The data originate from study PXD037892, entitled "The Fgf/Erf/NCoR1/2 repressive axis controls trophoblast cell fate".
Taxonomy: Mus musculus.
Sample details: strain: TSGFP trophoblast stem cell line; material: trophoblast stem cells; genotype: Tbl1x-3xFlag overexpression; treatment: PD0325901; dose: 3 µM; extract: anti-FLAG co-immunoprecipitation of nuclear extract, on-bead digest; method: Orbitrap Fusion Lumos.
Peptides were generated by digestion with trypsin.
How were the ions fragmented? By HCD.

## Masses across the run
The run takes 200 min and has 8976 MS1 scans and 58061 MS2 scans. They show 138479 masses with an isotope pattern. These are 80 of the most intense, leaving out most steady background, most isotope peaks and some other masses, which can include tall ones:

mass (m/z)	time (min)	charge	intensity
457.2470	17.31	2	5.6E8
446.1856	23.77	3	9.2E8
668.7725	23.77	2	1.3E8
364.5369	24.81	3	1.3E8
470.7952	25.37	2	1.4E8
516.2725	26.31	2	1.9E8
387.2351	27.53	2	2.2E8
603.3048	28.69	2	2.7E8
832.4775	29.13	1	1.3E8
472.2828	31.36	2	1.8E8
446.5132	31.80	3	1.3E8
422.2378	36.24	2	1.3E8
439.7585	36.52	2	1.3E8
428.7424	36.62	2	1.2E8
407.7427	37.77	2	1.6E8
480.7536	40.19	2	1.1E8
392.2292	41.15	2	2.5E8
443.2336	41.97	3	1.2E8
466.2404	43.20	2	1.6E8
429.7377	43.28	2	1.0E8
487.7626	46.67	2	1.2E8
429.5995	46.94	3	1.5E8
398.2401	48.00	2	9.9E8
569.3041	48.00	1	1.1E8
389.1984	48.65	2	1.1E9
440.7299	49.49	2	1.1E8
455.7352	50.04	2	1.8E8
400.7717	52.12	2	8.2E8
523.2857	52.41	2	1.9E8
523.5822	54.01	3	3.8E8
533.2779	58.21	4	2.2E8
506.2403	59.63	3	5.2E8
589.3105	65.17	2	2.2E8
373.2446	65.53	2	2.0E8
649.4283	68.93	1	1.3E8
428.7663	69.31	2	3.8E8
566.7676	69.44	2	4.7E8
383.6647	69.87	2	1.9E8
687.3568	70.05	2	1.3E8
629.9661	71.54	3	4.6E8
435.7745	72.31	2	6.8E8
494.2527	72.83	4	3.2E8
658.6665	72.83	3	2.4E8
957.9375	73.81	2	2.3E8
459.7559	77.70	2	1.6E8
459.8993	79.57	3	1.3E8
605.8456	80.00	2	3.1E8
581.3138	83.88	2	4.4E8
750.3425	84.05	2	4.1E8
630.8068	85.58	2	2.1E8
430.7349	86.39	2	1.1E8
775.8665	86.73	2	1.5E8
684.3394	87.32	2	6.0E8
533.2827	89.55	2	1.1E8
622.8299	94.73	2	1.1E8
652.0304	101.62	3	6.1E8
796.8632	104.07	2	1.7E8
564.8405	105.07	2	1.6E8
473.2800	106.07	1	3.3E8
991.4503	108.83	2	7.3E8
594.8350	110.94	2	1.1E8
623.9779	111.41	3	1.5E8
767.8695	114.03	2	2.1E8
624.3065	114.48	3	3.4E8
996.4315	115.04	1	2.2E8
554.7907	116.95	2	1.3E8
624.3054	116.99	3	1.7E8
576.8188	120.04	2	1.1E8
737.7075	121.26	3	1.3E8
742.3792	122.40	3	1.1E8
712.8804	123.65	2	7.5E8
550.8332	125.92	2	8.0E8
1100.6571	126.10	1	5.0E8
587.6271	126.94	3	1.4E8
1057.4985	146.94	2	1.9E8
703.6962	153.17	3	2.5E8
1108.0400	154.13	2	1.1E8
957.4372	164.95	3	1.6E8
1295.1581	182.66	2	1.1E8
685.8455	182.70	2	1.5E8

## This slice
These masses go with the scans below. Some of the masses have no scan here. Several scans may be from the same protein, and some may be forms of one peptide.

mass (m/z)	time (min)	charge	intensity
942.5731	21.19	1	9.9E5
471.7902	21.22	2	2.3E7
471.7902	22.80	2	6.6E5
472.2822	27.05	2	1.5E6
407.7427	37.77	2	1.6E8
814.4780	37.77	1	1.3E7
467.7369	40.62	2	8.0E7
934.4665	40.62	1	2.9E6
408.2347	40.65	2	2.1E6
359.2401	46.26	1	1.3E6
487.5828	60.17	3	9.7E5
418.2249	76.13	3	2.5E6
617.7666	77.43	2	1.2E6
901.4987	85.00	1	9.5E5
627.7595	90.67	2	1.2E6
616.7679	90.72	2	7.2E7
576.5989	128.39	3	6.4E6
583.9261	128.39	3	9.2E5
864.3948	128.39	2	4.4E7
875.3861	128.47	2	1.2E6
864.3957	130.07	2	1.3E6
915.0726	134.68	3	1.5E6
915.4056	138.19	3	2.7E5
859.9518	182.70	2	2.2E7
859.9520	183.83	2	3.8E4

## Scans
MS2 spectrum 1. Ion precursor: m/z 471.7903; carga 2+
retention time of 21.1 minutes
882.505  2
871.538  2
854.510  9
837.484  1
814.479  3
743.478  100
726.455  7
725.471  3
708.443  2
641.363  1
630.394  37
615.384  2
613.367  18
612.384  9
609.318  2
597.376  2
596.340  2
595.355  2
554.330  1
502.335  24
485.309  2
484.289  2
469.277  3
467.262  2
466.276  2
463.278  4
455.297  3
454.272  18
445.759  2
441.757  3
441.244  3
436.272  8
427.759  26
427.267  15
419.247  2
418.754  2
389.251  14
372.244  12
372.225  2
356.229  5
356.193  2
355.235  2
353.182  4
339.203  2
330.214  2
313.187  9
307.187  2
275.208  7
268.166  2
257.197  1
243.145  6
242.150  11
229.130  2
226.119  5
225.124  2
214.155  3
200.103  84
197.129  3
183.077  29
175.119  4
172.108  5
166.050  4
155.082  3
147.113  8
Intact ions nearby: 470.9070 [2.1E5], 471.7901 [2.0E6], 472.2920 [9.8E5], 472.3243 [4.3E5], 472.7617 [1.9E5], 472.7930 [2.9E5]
Annotation:
- 147.11: y1
- 275.21: y2
- 389.25: y3
- 502.34: y4
- 630.39: y5
- 743.48: y6
- 372.24: y6++
- 871.54: y7
- 436.27: y7++
- 200.10: b2
- 313.19: b3
- 441.24: b4
- 554.33: b5
- 257.20: y2-H2O
- 372.23: y3-NH3
- 485.31: y4-NH3
- 613.37: y5-NH3
- 307.19: y5-NH3++
- 726.46: y6-NH3
- 854.51: y7-NH3
- 427.76: y7-NH3++
- 183.08: b2-NH3
- 172.11: a2
- 463.28: parent-NH3++
- 214.16: internal QI-CO
- 242.15: internal QI
- 243.15: internal NK
- 355.24: internal IQL
- 356.19: internal QLN
- 356.23: internal LNK
- 469.28: internal IQLN
- 484.29: internal QLNK
Candidates, best first:
1) AQIQLNKK 0.99
From: DNA topoisomerase 2-alpha (Top2a, Q01320)

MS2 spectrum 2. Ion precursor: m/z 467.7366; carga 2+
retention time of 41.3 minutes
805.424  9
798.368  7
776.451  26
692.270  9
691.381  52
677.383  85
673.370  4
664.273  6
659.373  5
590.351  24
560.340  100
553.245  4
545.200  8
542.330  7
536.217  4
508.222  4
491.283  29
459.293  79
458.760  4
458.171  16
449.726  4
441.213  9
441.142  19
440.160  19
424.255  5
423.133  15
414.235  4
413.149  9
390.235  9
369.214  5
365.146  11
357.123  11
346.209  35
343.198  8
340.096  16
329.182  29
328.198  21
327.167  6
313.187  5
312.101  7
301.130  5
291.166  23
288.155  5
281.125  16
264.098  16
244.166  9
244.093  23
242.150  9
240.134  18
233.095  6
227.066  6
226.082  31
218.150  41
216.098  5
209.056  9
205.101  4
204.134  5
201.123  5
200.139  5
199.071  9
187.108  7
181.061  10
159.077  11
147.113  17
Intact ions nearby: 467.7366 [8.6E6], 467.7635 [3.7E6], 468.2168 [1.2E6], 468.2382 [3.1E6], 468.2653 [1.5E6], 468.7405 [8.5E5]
Annotation:
- 147.11: y1
- 218.15: y2
- 346.21: y3
- 459.29: y4
- 560.34: y5
- 691.38: y6
- 805.42: y7
- 244.09: b2
- 200.14: y2-H2O
- 201.12: y2-NH3
- 328.20: y3-H2O
- 329.18: y3-NH3
- 542.33: y5-H2O
- 673.37: y6-H2O
- 226.08: b2-H2O
- 227.07: b2-NH3
- 357.12: b3-H2O
- 458.17: b4-H2O
- 216.10: a2
- 205.10: internal MT-CO
- 233.10: internal MT
- 242.15: internal LQ
- 313.19: internal LQA
- 343.20: internal TLQ
- 414.24: internal TLQA
Candidates, best first:
1) ENMTLQAK 0.99
From: DNA topoisomerase 2-alpha (Top2a, Q01320)

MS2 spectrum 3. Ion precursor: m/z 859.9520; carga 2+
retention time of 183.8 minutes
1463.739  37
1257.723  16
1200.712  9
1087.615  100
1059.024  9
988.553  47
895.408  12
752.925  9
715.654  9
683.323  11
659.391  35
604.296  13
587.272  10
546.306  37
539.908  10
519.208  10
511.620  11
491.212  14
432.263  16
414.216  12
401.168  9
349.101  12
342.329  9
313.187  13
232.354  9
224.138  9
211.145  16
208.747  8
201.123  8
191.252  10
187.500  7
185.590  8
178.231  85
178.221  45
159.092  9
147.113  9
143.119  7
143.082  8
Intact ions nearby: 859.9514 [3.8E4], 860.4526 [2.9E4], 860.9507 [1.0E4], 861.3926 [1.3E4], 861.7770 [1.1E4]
Annotation:
- 147.11: y1
- 432.26: y3
- 546.31: y4
- 659.39: y5
- 988.55: y8
- 1087.62: y9
- 1200.71: y10
- 1257.72: y11
- 1463.74: y13
- 143.08: b2
- 313.19: b4
- 519.21: b6
- 491.21: a6
- 201.12: internal SI
- 414.22: internal LNW
- 159.09: imm. W
Candidates, best first:
1) AAIGC(+45.99)GIVESILNWVK 0.99
From: DNA topoisomerase 2-alpha (Top2a, Q01320)

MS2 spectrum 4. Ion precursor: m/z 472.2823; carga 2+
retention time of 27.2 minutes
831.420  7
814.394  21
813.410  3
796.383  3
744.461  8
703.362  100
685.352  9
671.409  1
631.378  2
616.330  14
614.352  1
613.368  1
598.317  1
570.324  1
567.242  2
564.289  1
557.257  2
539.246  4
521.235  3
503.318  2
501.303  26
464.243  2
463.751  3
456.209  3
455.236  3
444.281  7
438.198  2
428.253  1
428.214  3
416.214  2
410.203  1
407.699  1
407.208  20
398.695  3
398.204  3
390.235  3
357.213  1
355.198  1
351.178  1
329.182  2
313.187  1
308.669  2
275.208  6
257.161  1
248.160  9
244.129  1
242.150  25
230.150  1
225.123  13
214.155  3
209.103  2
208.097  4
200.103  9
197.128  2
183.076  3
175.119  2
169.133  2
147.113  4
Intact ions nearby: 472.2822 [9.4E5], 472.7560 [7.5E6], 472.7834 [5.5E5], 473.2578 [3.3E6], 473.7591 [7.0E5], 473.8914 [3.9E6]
Relative to scan 1, this peptide measures about 0.98 Da heavier. Recurring here: that scan's b2, b3, y1 and y2. Moved by the same mass: that scan's y3 to 390.24, y4 to 503.32, y5 to 631.38, y6 to 744.46.
Annotation:
- 147.11: y1
- 275.21: y2
- 390.24: y3
- 503.32: y4
- 631.38: y5
- 744.46: y6
- 200.10: b2
- 313.19: b3
- 614.35: y5-NH3
- 428.25: y7-NH3++
- 183.08: b2-NH3
Candidates, best first:
1) AQIQLN(+0.98)KK 0.90
From: DNA topoisomerase 2-alpha (Top2a, Q01320)

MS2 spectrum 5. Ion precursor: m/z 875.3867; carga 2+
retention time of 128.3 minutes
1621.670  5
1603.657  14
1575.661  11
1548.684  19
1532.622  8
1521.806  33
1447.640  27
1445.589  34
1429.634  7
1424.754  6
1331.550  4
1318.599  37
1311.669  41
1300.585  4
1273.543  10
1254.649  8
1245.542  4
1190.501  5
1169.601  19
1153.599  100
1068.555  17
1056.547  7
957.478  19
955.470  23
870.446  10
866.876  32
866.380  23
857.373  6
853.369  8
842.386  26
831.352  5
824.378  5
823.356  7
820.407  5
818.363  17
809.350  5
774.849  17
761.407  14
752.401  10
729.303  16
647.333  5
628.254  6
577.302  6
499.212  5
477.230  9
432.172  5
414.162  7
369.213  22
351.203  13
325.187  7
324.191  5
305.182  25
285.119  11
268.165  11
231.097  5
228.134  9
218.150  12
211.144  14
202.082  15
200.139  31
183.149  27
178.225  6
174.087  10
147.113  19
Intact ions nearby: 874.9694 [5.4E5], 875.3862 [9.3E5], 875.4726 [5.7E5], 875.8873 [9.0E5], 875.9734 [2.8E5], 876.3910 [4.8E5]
Annotation:
- 147.11: y1
- 218.15: y2
- 305.18: y3
- 477.23: y5
- 628.25: y6
- 729.30: y7
- 842.39: y8
- 955.47: y9
- 1068.56: y10
- 1169.60: y11
- 1318.60: y12
- 1447.64: y13
- 1548.68: y14
- 774.85: y14++
- 818.36: y15++
- 202.08: b2
- 432.17: b4
- 1273.54: b11
- 1445.59: b13
- 1532.62: b14
- 1603.66: b15
- 200.14: y2-H2O
- 824.38: y8-H2O
- 1300.59: y12-H2O
- 1429.63: y13-H2O
- 285.12: b3-H2O
- 414.16: b4-H2O
- 174.09: a2
- 1245.54: a11
- 1575.66: a15
- 866.38: parent-H2O++
- 866.88: parent-NH3++
- 231.10: internal TE
Candidates, best first:
1) NSTEC(+45.99)TLILTEGDSAK and a sodium ion in place of a proton (+21.982 Da), position not fixed by the fragments 0.90
From: DNA topoisomerase 2-alpha (Top2a, Q01320)

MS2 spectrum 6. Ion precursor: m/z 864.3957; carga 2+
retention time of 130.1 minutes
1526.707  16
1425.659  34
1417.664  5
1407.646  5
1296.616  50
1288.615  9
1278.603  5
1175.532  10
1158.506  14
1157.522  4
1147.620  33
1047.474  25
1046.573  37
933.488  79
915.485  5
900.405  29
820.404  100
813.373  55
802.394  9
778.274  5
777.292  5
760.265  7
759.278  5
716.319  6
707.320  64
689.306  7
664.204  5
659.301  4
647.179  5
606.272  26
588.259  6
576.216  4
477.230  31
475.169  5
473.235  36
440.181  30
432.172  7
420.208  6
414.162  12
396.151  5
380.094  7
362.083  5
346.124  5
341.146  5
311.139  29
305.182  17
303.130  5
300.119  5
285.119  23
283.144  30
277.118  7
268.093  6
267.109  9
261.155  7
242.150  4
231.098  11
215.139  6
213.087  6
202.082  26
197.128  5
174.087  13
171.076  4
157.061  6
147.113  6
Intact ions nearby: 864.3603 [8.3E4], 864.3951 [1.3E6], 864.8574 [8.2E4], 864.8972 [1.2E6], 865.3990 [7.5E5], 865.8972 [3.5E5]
Compared with scan 5, this peptide measures about 21.98 Da lighter. The peaks in common include scan 5's b2, b4, y1, y3 and y5. Shifted by that mass: scan 5's y6 to 606.27, y7 to 707.32, y8 to 820.40, y9 to 933.49, y10 to 1046.57.
Annotation:
- 147.11: y1
- 305.18: y3
- 420.21: y4
- 477.23: y5
- 606.27: y6
- 707.32: y7
- 820.40: y8
- 933.49: y9
- 1046.57: y10
- 1147.62: y11
- 1296.62: y12
- 1425.66: y13
- 1526.71: y14
- 202.08: b2
- 303.13: b3
- 432.17: b4
- 588.26: y6-H2O
- 689.31: y7-H2O
- 802.39: y8-H2O
- 915.49: y9-H2O
- 1278.60: y12-H2O
- 1407.65: y13-H2O
- 285.12: b3-H2O
- 414.16: b4-H2O
- 664.20: b6-H2O
- 777.29: b7-H2O
- 778.27: b7-NH3
- 174.09: a2
- 197.13: internal TL-H2O
- 213.09: internal TE-H2O
- 215.14: internal TL
- 231.10: internal TE
- 362.08: internal TEC(+45.99)-H2O
- 380.09: internal TEC(+45.99)
Candidates, best first:
1) NSTEC(+45.99)TLILTEGDSAK 0.99
From: DNA topoisomerase 2-alpha (Top2a, Q01320)

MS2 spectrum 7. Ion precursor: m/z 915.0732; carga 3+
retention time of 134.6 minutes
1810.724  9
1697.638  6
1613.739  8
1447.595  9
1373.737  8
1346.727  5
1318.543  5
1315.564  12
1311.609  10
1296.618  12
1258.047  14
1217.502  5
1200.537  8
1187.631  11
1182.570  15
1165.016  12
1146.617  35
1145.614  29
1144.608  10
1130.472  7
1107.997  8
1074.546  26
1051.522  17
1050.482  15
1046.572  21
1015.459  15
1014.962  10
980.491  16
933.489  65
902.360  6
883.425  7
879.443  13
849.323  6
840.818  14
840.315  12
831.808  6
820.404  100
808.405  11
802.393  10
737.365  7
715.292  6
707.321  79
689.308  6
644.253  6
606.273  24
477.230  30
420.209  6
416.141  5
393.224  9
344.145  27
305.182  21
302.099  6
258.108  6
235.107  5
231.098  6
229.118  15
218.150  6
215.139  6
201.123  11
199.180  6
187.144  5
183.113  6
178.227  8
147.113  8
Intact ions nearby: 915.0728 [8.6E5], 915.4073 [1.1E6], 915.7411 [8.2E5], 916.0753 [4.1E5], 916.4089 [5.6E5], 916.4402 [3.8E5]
Compared with scan 6, the neutral mass is about 1015.42 Da heavier. The peaks in common include scan 6's y4, y5, y6, y7, y8, y9, y10 and y12. Shifted by that mass: scan 6's b2 to 1217.50 (b12 here), b3 to 1318.54 (b13 here), b4 to 1447.60 (b14 here).
Annotation:
- 147.11: y1
- 218.15: y2
- 305.18: y3
- 420.21: y4
- 477.23: y5
- 606.27: y6
- 707.32: y7
- 820.40: y8
- 933.49: y9
- 1046.57: y10
- 1296.62: y12
- 1613.74: y15
- 1014.96: y19++
- 1050.48: y20++
- 1108.00: y21++
- 1165.02: y22++
- 1200.54: y23++
- 1258.05: y24++
- 1315.56: y25++
- 229.12: b2
- 344.15: b3
- 644.25: b6
- 715.29: b7
- 1130.47: b11
- 1217.50: b12
- 1318.54: b13
- 1447.60: b14
- 1697.64: b16
- 849.32: b16++
- 1810.72: b17
- 689.31: y7-H2O
- 802.39: y8-H2O
- 840.32: b16-H2O++
- 201.12: a2
- 187.14: internal TL-CO
- 215.14: internal TL
- 231.10: internal TE
- 302.10: internal DDA
- 416.14: internal DDAN
- 840.82: b16-H2O++ 13C
- 1015.46: y19++ 13C
Candidates, best first:
1) LDDANDAGSRN(+0.98)STEC(+45.99)TLILTEGDSAK 0.95
From: DNA topoisomerase 2-alpha (Top2a, Q01320)

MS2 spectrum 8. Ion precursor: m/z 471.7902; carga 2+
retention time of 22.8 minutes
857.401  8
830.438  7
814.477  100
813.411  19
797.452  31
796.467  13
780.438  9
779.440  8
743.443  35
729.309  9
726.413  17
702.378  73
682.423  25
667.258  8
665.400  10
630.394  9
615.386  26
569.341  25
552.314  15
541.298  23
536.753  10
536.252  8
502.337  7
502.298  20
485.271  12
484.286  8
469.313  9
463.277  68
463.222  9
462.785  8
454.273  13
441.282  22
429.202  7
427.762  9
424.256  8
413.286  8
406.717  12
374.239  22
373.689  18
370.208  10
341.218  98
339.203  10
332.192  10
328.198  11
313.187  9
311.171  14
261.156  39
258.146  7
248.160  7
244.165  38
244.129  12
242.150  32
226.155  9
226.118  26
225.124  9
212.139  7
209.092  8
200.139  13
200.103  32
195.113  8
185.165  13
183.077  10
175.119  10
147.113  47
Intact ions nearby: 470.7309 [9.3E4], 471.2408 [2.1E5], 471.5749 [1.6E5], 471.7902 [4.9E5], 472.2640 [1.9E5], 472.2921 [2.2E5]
Annotation:
- 147.11: y1
- 261.16: y2
- 374.24: y3
- 502.30: y4
- 615.39: y5
- 743.44: y6
- 814.48: y7
- 200.14: b2
- 328.20: b3
- 441.28: b4
- 569.34: b5
- 682.42: b6
- 796.47: b7
- 244.13: y2-NH3
- 484.29: y4-H2O
- 485.27: y4-NH3
- 726.41: y6-NH3
- 797.45: y7-NH3
- 311.17: b3-NH3
- 424.26: b4-NH3
- 212.14: b4-H2O++
- 552.31: b5-NH3
- 665.40: b6-NH3
- 779.44: b7-NH3
- 413.29: a4
- 462.79: parent-H2O++
- 463.28: parent-NH3++
- 200.10: internal AQ
- 242.15: internal QI
- 313.19: internal AQI
- 370.21: internal QIQ
Candidates, best first:
1) KAQIQLNK 0.99
From: DNA topoisomerase 2-alpha (Top2a, Q01320)

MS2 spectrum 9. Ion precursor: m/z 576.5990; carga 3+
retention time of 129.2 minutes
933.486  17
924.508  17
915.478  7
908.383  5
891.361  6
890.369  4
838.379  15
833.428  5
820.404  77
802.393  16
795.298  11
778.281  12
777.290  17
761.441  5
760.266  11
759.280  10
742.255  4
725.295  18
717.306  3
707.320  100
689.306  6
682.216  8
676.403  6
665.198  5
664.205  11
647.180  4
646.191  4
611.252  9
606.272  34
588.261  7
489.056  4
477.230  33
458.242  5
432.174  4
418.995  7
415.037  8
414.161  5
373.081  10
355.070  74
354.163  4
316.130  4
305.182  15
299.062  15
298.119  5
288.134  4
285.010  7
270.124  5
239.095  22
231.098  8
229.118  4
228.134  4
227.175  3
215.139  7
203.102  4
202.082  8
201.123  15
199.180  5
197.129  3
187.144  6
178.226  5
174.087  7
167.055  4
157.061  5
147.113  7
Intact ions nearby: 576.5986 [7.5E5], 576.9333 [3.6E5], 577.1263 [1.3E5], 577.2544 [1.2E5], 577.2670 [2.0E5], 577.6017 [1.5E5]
Same neutral mass as scan 6, in a different charge state. The peaks in common include scan 6's b4, y1, y3, y5, y6, y7, y8 and y9.
Annotation:
- 147.11: y1
- 305.18: y3
- 477.23: y5
- 606.27: y6
- 707.32: y7
- 354.16: y7++
- 820.40: y8
- 933.49: y9
- 202.08: b2
- 432.17: b4
- 682.22: b6
- 795.30: b7
- 908.38: b8
- 201.12: y2-NH3
- 588.26: y6-H2O
- 689.31: y7-H2O
- 802.39: y8-H2O
- 915.48: y9-H2O
- 458.24: y9-H2O++
- 414.16: b4-H2O
- 664.21: b6-H2O
- 777.29: b7-H2O
- 778.28: b7-NH3
- 890.37: b8-H2O
- 891.36: b8-NH3
- 174.09: a2
- 187.14: internal TL-CO
- 197.13: internal TL-H2O
- 199.18: internal LI-CO
- 203.10: internal TE-CO
- 215.14: internal TL
- 227.18: internal LI
- 231.10: internal TE
Candidates, best first:
1) NSTEC(+45.99)TLILTEGDSAK 0.99
From: DNA topoisomerase 2-alpha (Top2a, Q01320)

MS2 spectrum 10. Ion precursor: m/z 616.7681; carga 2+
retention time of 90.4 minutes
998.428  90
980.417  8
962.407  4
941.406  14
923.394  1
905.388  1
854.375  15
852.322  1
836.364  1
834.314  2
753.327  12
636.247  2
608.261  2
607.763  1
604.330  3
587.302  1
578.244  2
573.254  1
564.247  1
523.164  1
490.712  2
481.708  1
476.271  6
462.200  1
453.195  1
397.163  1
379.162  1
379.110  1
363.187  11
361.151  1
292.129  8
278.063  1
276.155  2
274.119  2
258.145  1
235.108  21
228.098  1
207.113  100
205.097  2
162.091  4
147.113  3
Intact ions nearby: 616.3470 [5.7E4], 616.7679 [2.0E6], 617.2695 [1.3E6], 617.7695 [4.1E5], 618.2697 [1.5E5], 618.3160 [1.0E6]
Annotation:
- 147.11: y1
- 276.16: y2
- 363.19: y3
- 476.27: y4
- 604.33: y5
- 753.33: y6
- 854.38: y7
- 941.41: y8
- 998.43: y9
- 573.25: y10++
- 235.11: b2
- 292.13: b3
- 379.16: b4
- 258.15: y2-H2O
- 587.30: y5-NH3
- 836.36: y7-H2O
- 923.39: y8-H2O
- 980.42: y9-H2O
- 490.71: y9-H2O++
- 564.25: y10-H2O++
- 274.12: b3-H2O
- 361.15: b4-H2O
- 462.20: b5-H2O
- 207.11: a2
- 607.76: parent-H2O++
- 608.26: parent-NH3++
- 205.10: internal FG
- 278.06: internal C(+45.99)Q
- 379.11: internal TC(+45.99)Q
Candidates, best first:
1) SFGSTC(+45.99)QLSEK 0.99
From: DNA topoisomerase 2-alpha (Top2a, Q01320)

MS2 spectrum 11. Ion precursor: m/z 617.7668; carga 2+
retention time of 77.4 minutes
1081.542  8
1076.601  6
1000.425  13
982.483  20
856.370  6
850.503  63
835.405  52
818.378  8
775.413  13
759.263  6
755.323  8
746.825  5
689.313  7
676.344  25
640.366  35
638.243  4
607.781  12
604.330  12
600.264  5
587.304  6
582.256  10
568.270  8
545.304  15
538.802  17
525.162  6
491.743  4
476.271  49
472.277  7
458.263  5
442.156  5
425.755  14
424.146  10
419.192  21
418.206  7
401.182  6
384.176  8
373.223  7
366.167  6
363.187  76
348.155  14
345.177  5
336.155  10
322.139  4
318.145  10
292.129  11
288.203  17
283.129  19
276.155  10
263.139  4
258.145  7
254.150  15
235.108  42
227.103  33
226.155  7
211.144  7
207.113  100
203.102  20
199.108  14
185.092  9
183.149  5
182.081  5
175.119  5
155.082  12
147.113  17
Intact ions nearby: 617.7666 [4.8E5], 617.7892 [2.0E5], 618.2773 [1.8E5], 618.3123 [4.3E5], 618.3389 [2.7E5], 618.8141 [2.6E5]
Relative to scan 10, the neutral mass is about 2.00 Da heavier. Shared peaks include scan 10's b2, b3, y1, y2, y3, y4 and y5. Moved by the same mass: that scan's y6 to 755.32, y7 to 856.37, y9 to 1000.43.
Annotation:
- 147.11: y1
- 276.16: y2
- 363.19: y3
- 476.27: y4
- 604.33: y5
- 755.32: y6
- 856.37: y7
- 1000.43: y9
- 235.11: b2
- 292.13: b3
- 759.26: b7
- 258.15: y2-H2O
- 345.18: y3-H2O
- 458.26: y4-H2O
- 587.30: y5-NH3
- 207.11: a2
Candidates, best first:
1) SFGSTC(+47.98)QLSEK 0.90
From: DNA topoisomerase 2-alpha (Top2a, Q01320)

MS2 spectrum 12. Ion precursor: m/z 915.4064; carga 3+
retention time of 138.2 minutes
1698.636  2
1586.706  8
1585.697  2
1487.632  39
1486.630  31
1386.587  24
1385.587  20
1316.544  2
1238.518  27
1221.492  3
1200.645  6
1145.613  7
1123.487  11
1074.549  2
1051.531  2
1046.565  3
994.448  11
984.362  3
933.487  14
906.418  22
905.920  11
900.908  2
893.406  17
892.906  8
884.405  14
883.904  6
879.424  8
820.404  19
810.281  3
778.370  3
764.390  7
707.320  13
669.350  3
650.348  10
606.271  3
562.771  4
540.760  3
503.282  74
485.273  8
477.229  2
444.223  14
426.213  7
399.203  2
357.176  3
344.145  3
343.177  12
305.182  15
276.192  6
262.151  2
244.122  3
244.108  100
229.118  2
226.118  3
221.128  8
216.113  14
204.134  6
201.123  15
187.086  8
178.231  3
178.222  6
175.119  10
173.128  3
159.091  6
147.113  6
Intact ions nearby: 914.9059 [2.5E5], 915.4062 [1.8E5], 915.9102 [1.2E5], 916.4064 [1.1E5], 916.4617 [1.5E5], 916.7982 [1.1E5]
Annotation:
- 147.11: y1
- 305.18: y3
- 477.23: y5
- 606.27: y6
- 707.32: y7
- 820.40: y8
- 933.49: y9
- 1046.57: y10
- 229.12: b2
- 344.15: b3
- 201.12: a2
Candidates, best first:
1) LDDANDAGSRN(+0.98)STEC(+45.99)TLILTEGDSAK as its M+1 isotope 0.45
2) LDDAN(+0.98)DAGSRNSTEC(+45.99)TLILTEGDSAK as its M+1 isotope 0.45
From: DNA topoisomerase 2-alpha (Top2a, Q01320)

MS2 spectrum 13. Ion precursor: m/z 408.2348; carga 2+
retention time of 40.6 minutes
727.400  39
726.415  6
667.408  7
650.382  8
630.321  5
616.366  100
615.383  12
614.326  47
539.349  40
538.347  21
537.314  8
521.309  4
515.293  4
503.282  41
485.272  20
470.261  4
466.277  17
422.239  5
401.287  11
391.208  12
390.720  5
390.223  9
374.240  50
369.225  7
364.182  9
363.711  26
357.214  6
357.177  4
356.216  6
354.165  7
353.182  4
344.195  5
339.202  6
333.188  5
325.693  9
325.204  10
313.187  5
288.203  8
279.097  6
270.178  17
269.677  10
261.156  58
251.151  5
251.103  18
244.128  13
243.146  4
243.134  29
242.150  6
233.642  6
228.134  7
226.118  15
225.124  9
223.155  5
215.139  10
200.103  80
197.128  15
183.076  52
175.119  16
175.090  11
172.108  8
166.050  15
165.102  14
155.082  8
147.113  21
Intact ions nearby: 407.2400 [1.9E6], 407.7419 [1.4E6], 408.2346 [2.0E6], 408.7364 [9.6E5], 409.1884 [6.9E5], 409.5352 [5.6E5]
Compared with scan 4, this peptide measures about 128.10 Da lighter. Shared peaks include that scan's b2, b3 and y1. Moved by the same mass: scan 4's y5 to 503.28 (y4 here), y6 to 616.37 (y5 here).
Annotation:
- 147.11: y1
- 261.16: y2
- 374.24: y3
- 503.28: y4
- 616.37: y5
- 200.10: b2
- 313.19: b3
- 243.15: y2-H2O
- 244.13: y2-NH3
- 357.21: y3-NH3
- 485.27: y4-H2O
- 727.40: y6-NH3
- 183.08: b2-NH3
- 172.11: a2
- 215.14: internal IQ(+0.98)-CO
- 228.13: internal LN
- 242.15: internal QI
- 243.13: internal IQ(+0.98)
- 356.22: internal IQ(+0.98)L
- 357.18: internal Q(+0.98)LN
- 470.26: internal IQ(+0.98)LN
Candidates, best first:
1) AQIQ(+0.98)LNK 0.99
From: DNA topoisomerase 2-alpha (Top2a, Q01320)

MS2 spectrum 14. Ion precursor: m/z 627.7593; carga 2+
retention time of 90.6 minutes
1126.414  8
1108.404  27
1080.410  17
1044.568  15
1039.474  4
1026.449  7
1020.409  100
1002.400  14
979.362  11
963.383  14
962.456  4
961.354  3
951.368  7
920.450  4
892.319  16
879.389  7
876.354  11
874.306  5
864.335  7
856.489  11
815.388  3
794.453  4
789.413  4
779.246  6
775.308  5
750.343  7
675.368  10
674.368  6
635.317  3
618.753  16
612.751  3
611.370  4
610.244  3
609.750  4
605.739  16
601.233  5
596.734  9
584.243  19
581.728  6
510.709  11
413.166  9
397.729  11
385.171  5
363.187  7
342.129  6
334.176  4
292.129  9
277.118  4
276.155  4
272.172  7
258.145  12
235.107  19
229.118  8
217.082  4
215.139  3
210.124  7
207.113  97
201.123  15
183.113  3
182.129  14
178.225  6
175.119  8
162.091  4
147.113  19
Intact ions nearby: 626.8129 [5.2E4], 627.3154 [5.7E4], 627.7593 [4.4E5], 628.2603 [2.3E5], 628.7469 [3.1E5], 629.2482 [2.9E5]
Annotation: none made
Candidates, best first: no peptide assigned

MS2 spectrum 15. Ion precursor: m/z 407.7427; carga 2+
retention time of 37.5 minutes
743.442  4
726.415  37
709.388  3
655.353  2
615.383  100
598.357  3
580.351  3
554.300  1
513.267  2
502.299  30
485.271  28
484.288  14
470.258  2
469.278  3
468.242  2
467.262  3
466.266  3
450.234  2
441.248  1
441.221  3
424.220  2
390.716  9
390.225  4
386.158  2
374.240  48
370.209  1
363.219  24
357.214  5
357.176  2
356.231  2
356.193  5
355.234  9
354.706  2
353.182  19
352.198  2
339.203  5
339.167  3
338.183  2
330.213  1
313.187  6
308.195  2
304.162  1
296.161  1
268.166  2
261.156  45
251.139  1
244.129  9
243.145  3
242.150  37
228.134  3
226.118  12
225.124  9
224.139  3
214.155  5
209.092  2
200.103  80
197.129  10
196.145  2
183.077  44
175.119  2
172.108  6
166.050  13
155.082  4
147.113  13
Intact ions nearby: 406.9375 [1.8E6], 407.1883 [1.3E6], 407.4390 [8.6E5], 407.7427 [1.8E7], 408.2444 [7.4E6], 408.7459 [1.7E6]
Against scan 13, this peptide measures about 0.98 Da lighter. Shared peaks include that scan's b2, b3, y1, y2 and y3. Shifted by that mass: that scan's y4 to 502.30, y5 to 615.38.
Annotation:
- 147.11: y1
- 261.16: y2
- 374.24: y3
- 502.30: y4
- 615.38: y5
- 308.20: y5++
- 743.44: y6
- 200.10: b2
- 313.19: b3
- 441.25: b4
- 243.15: y2-H2O
- 244.13: y2-NH3
- 356.23: y3-H2O
- 357.21: y3-NH3
- 484.29: y4-H2O
- 485.27: y4-NH3
- 598.36: y5-NH3
- 726.42: y6-NH3
- 183.08: b2-NH3
- 296.16: b3-NH3
- 424.22: b4-NH3
- 172.11: a2
- 214.16: internal QI-CO
- 228.13: internal LN
- 242.15: internal QI
- 355.23: internal IQL
- 356.19: internal QLN
- 370.21: internal QIQ
- 469.28: internal IQLN
Candidates, best first:
1) AQIQLNK 0.99
From: DNA topoisomerase 2-alpha (Top2a, Q01320)

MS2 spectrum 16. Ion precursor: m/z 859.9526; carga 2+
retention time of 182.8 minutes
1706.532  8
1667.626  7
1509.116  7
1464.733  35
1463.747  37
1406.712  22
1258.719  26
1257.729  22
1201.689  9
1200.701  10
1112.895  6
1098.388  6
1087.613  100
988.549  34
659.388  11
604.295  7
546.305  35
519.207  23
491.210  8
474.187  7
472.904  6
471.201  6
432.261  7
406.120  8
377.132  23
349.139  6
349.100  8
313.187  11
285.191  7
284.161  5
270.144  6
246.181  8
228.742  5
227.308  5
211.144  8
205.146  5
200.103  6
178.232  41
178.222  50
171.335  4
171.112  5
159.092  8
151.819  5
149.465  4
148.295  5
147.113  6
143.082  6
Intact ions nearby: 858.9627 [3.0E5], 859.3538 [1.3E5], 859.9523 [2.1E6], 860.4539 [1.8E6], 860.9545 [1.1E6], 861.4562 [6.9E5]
Same precursor as scan 3. The peaks in common include scan 3's y3, y4, y5, y8, y9, y10, y11 and y13.
Annotation:
- 147.11: y1
- 246.18: y2
- 432.26: y3
- 546.31: y4
- 659.39: y5
- 988.55: y8
- 1087.61: y9
- 1200.70: y10
- 1257.73: y11
- 1406.71: y12
- 1463.75: y13
- 143.08: b2
- 313.19: b4
- 519.21: b6
- 285.19: a4
- 491.21: a6
- 171.11: internal IG
- 377.13: internal IGC(+45.99)G
- 159.09: imm. W
Candidates, best first:
1) AAIGC(+45.99)GIVESILNWVK 0.99
From: DNA topoisomerase 2-alpha (Top2a, Q01320)

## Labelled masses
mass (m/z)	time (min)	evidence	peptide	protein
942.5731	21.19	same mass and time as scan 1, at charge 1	AQIQLNKK	Top2a
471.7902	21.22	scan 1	AQIQLNKK	Top2a
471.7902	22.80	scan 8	KAQIQLNK	Top2a
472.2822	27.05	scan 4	AQIQLN(+0.98)KK	Top2a
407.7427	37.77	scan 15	AQIQLNK	Top2a
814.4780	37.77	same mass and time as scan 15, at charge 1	AQIQLNK	Top2a
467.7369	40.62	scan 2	ENMTLQAK	Top2a
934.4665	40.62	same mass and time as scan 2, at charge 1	ENMTLQAK	Top2a
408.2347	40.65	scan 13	AQIQ(+0.98)LNK	Top2a
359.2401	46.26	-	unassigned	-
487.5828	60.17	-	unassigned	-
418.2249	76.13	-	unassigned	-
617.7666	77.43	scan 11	SFGSTC(+47.98)QLSEK	Top2a
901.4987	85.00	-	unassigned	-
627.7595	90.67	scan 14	unassigned	-
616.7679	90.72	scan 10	SFGSTC(+45.99)QLSEK	Top2a
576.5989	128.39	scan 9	NSTEC(+45.99)TLILTEGDSAK	Top2a
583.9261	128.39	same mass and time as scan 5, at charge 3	NSTEC(+45.99)TLILTEGDSAK plus a sodium ion in place of a proton (+21.982 Da), site not determined	Top2a
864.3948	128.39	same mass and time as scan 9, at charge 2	NSTEC(+45.99)TLILTEGDSAK	Top2a
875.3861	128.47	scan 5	NSTEC(+45.99)TLILTEGDSAK with a sodium ion in place of a proton (+21.982 Da) (unlocalised)	Top2a
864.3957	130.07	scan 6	NSTEC(+45.99)TLILTEGDSAK	Top2a
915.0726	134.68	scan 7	LDDANDAGSRN(+0.98)STEC(+45.99)TLILTEGDSAK	Top2a
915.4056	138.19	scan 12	LDDANDAGSRN(+0.98)STEC(+45.99)TLILTEGDSAK as its M+1 isotope (uncertain)	Top2a
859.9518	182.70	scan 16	AAIGC(+45.99)GIVESILNWVK	Top2a
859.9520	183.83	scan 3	AAIGC(+45.99)GIVESILNWVK	Top2a

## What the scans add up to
- Scans 1, 2, 3, 4, 5, 6, 7, 8, 9, 10, 11, 12, 13, 15 and 16: 8 peptides of DNA topoisomerase 2-alpha (Top2a, Q01320). These scans cover residues 378-396, 400-415, 417-425 and 440-465 of its 1528 residues.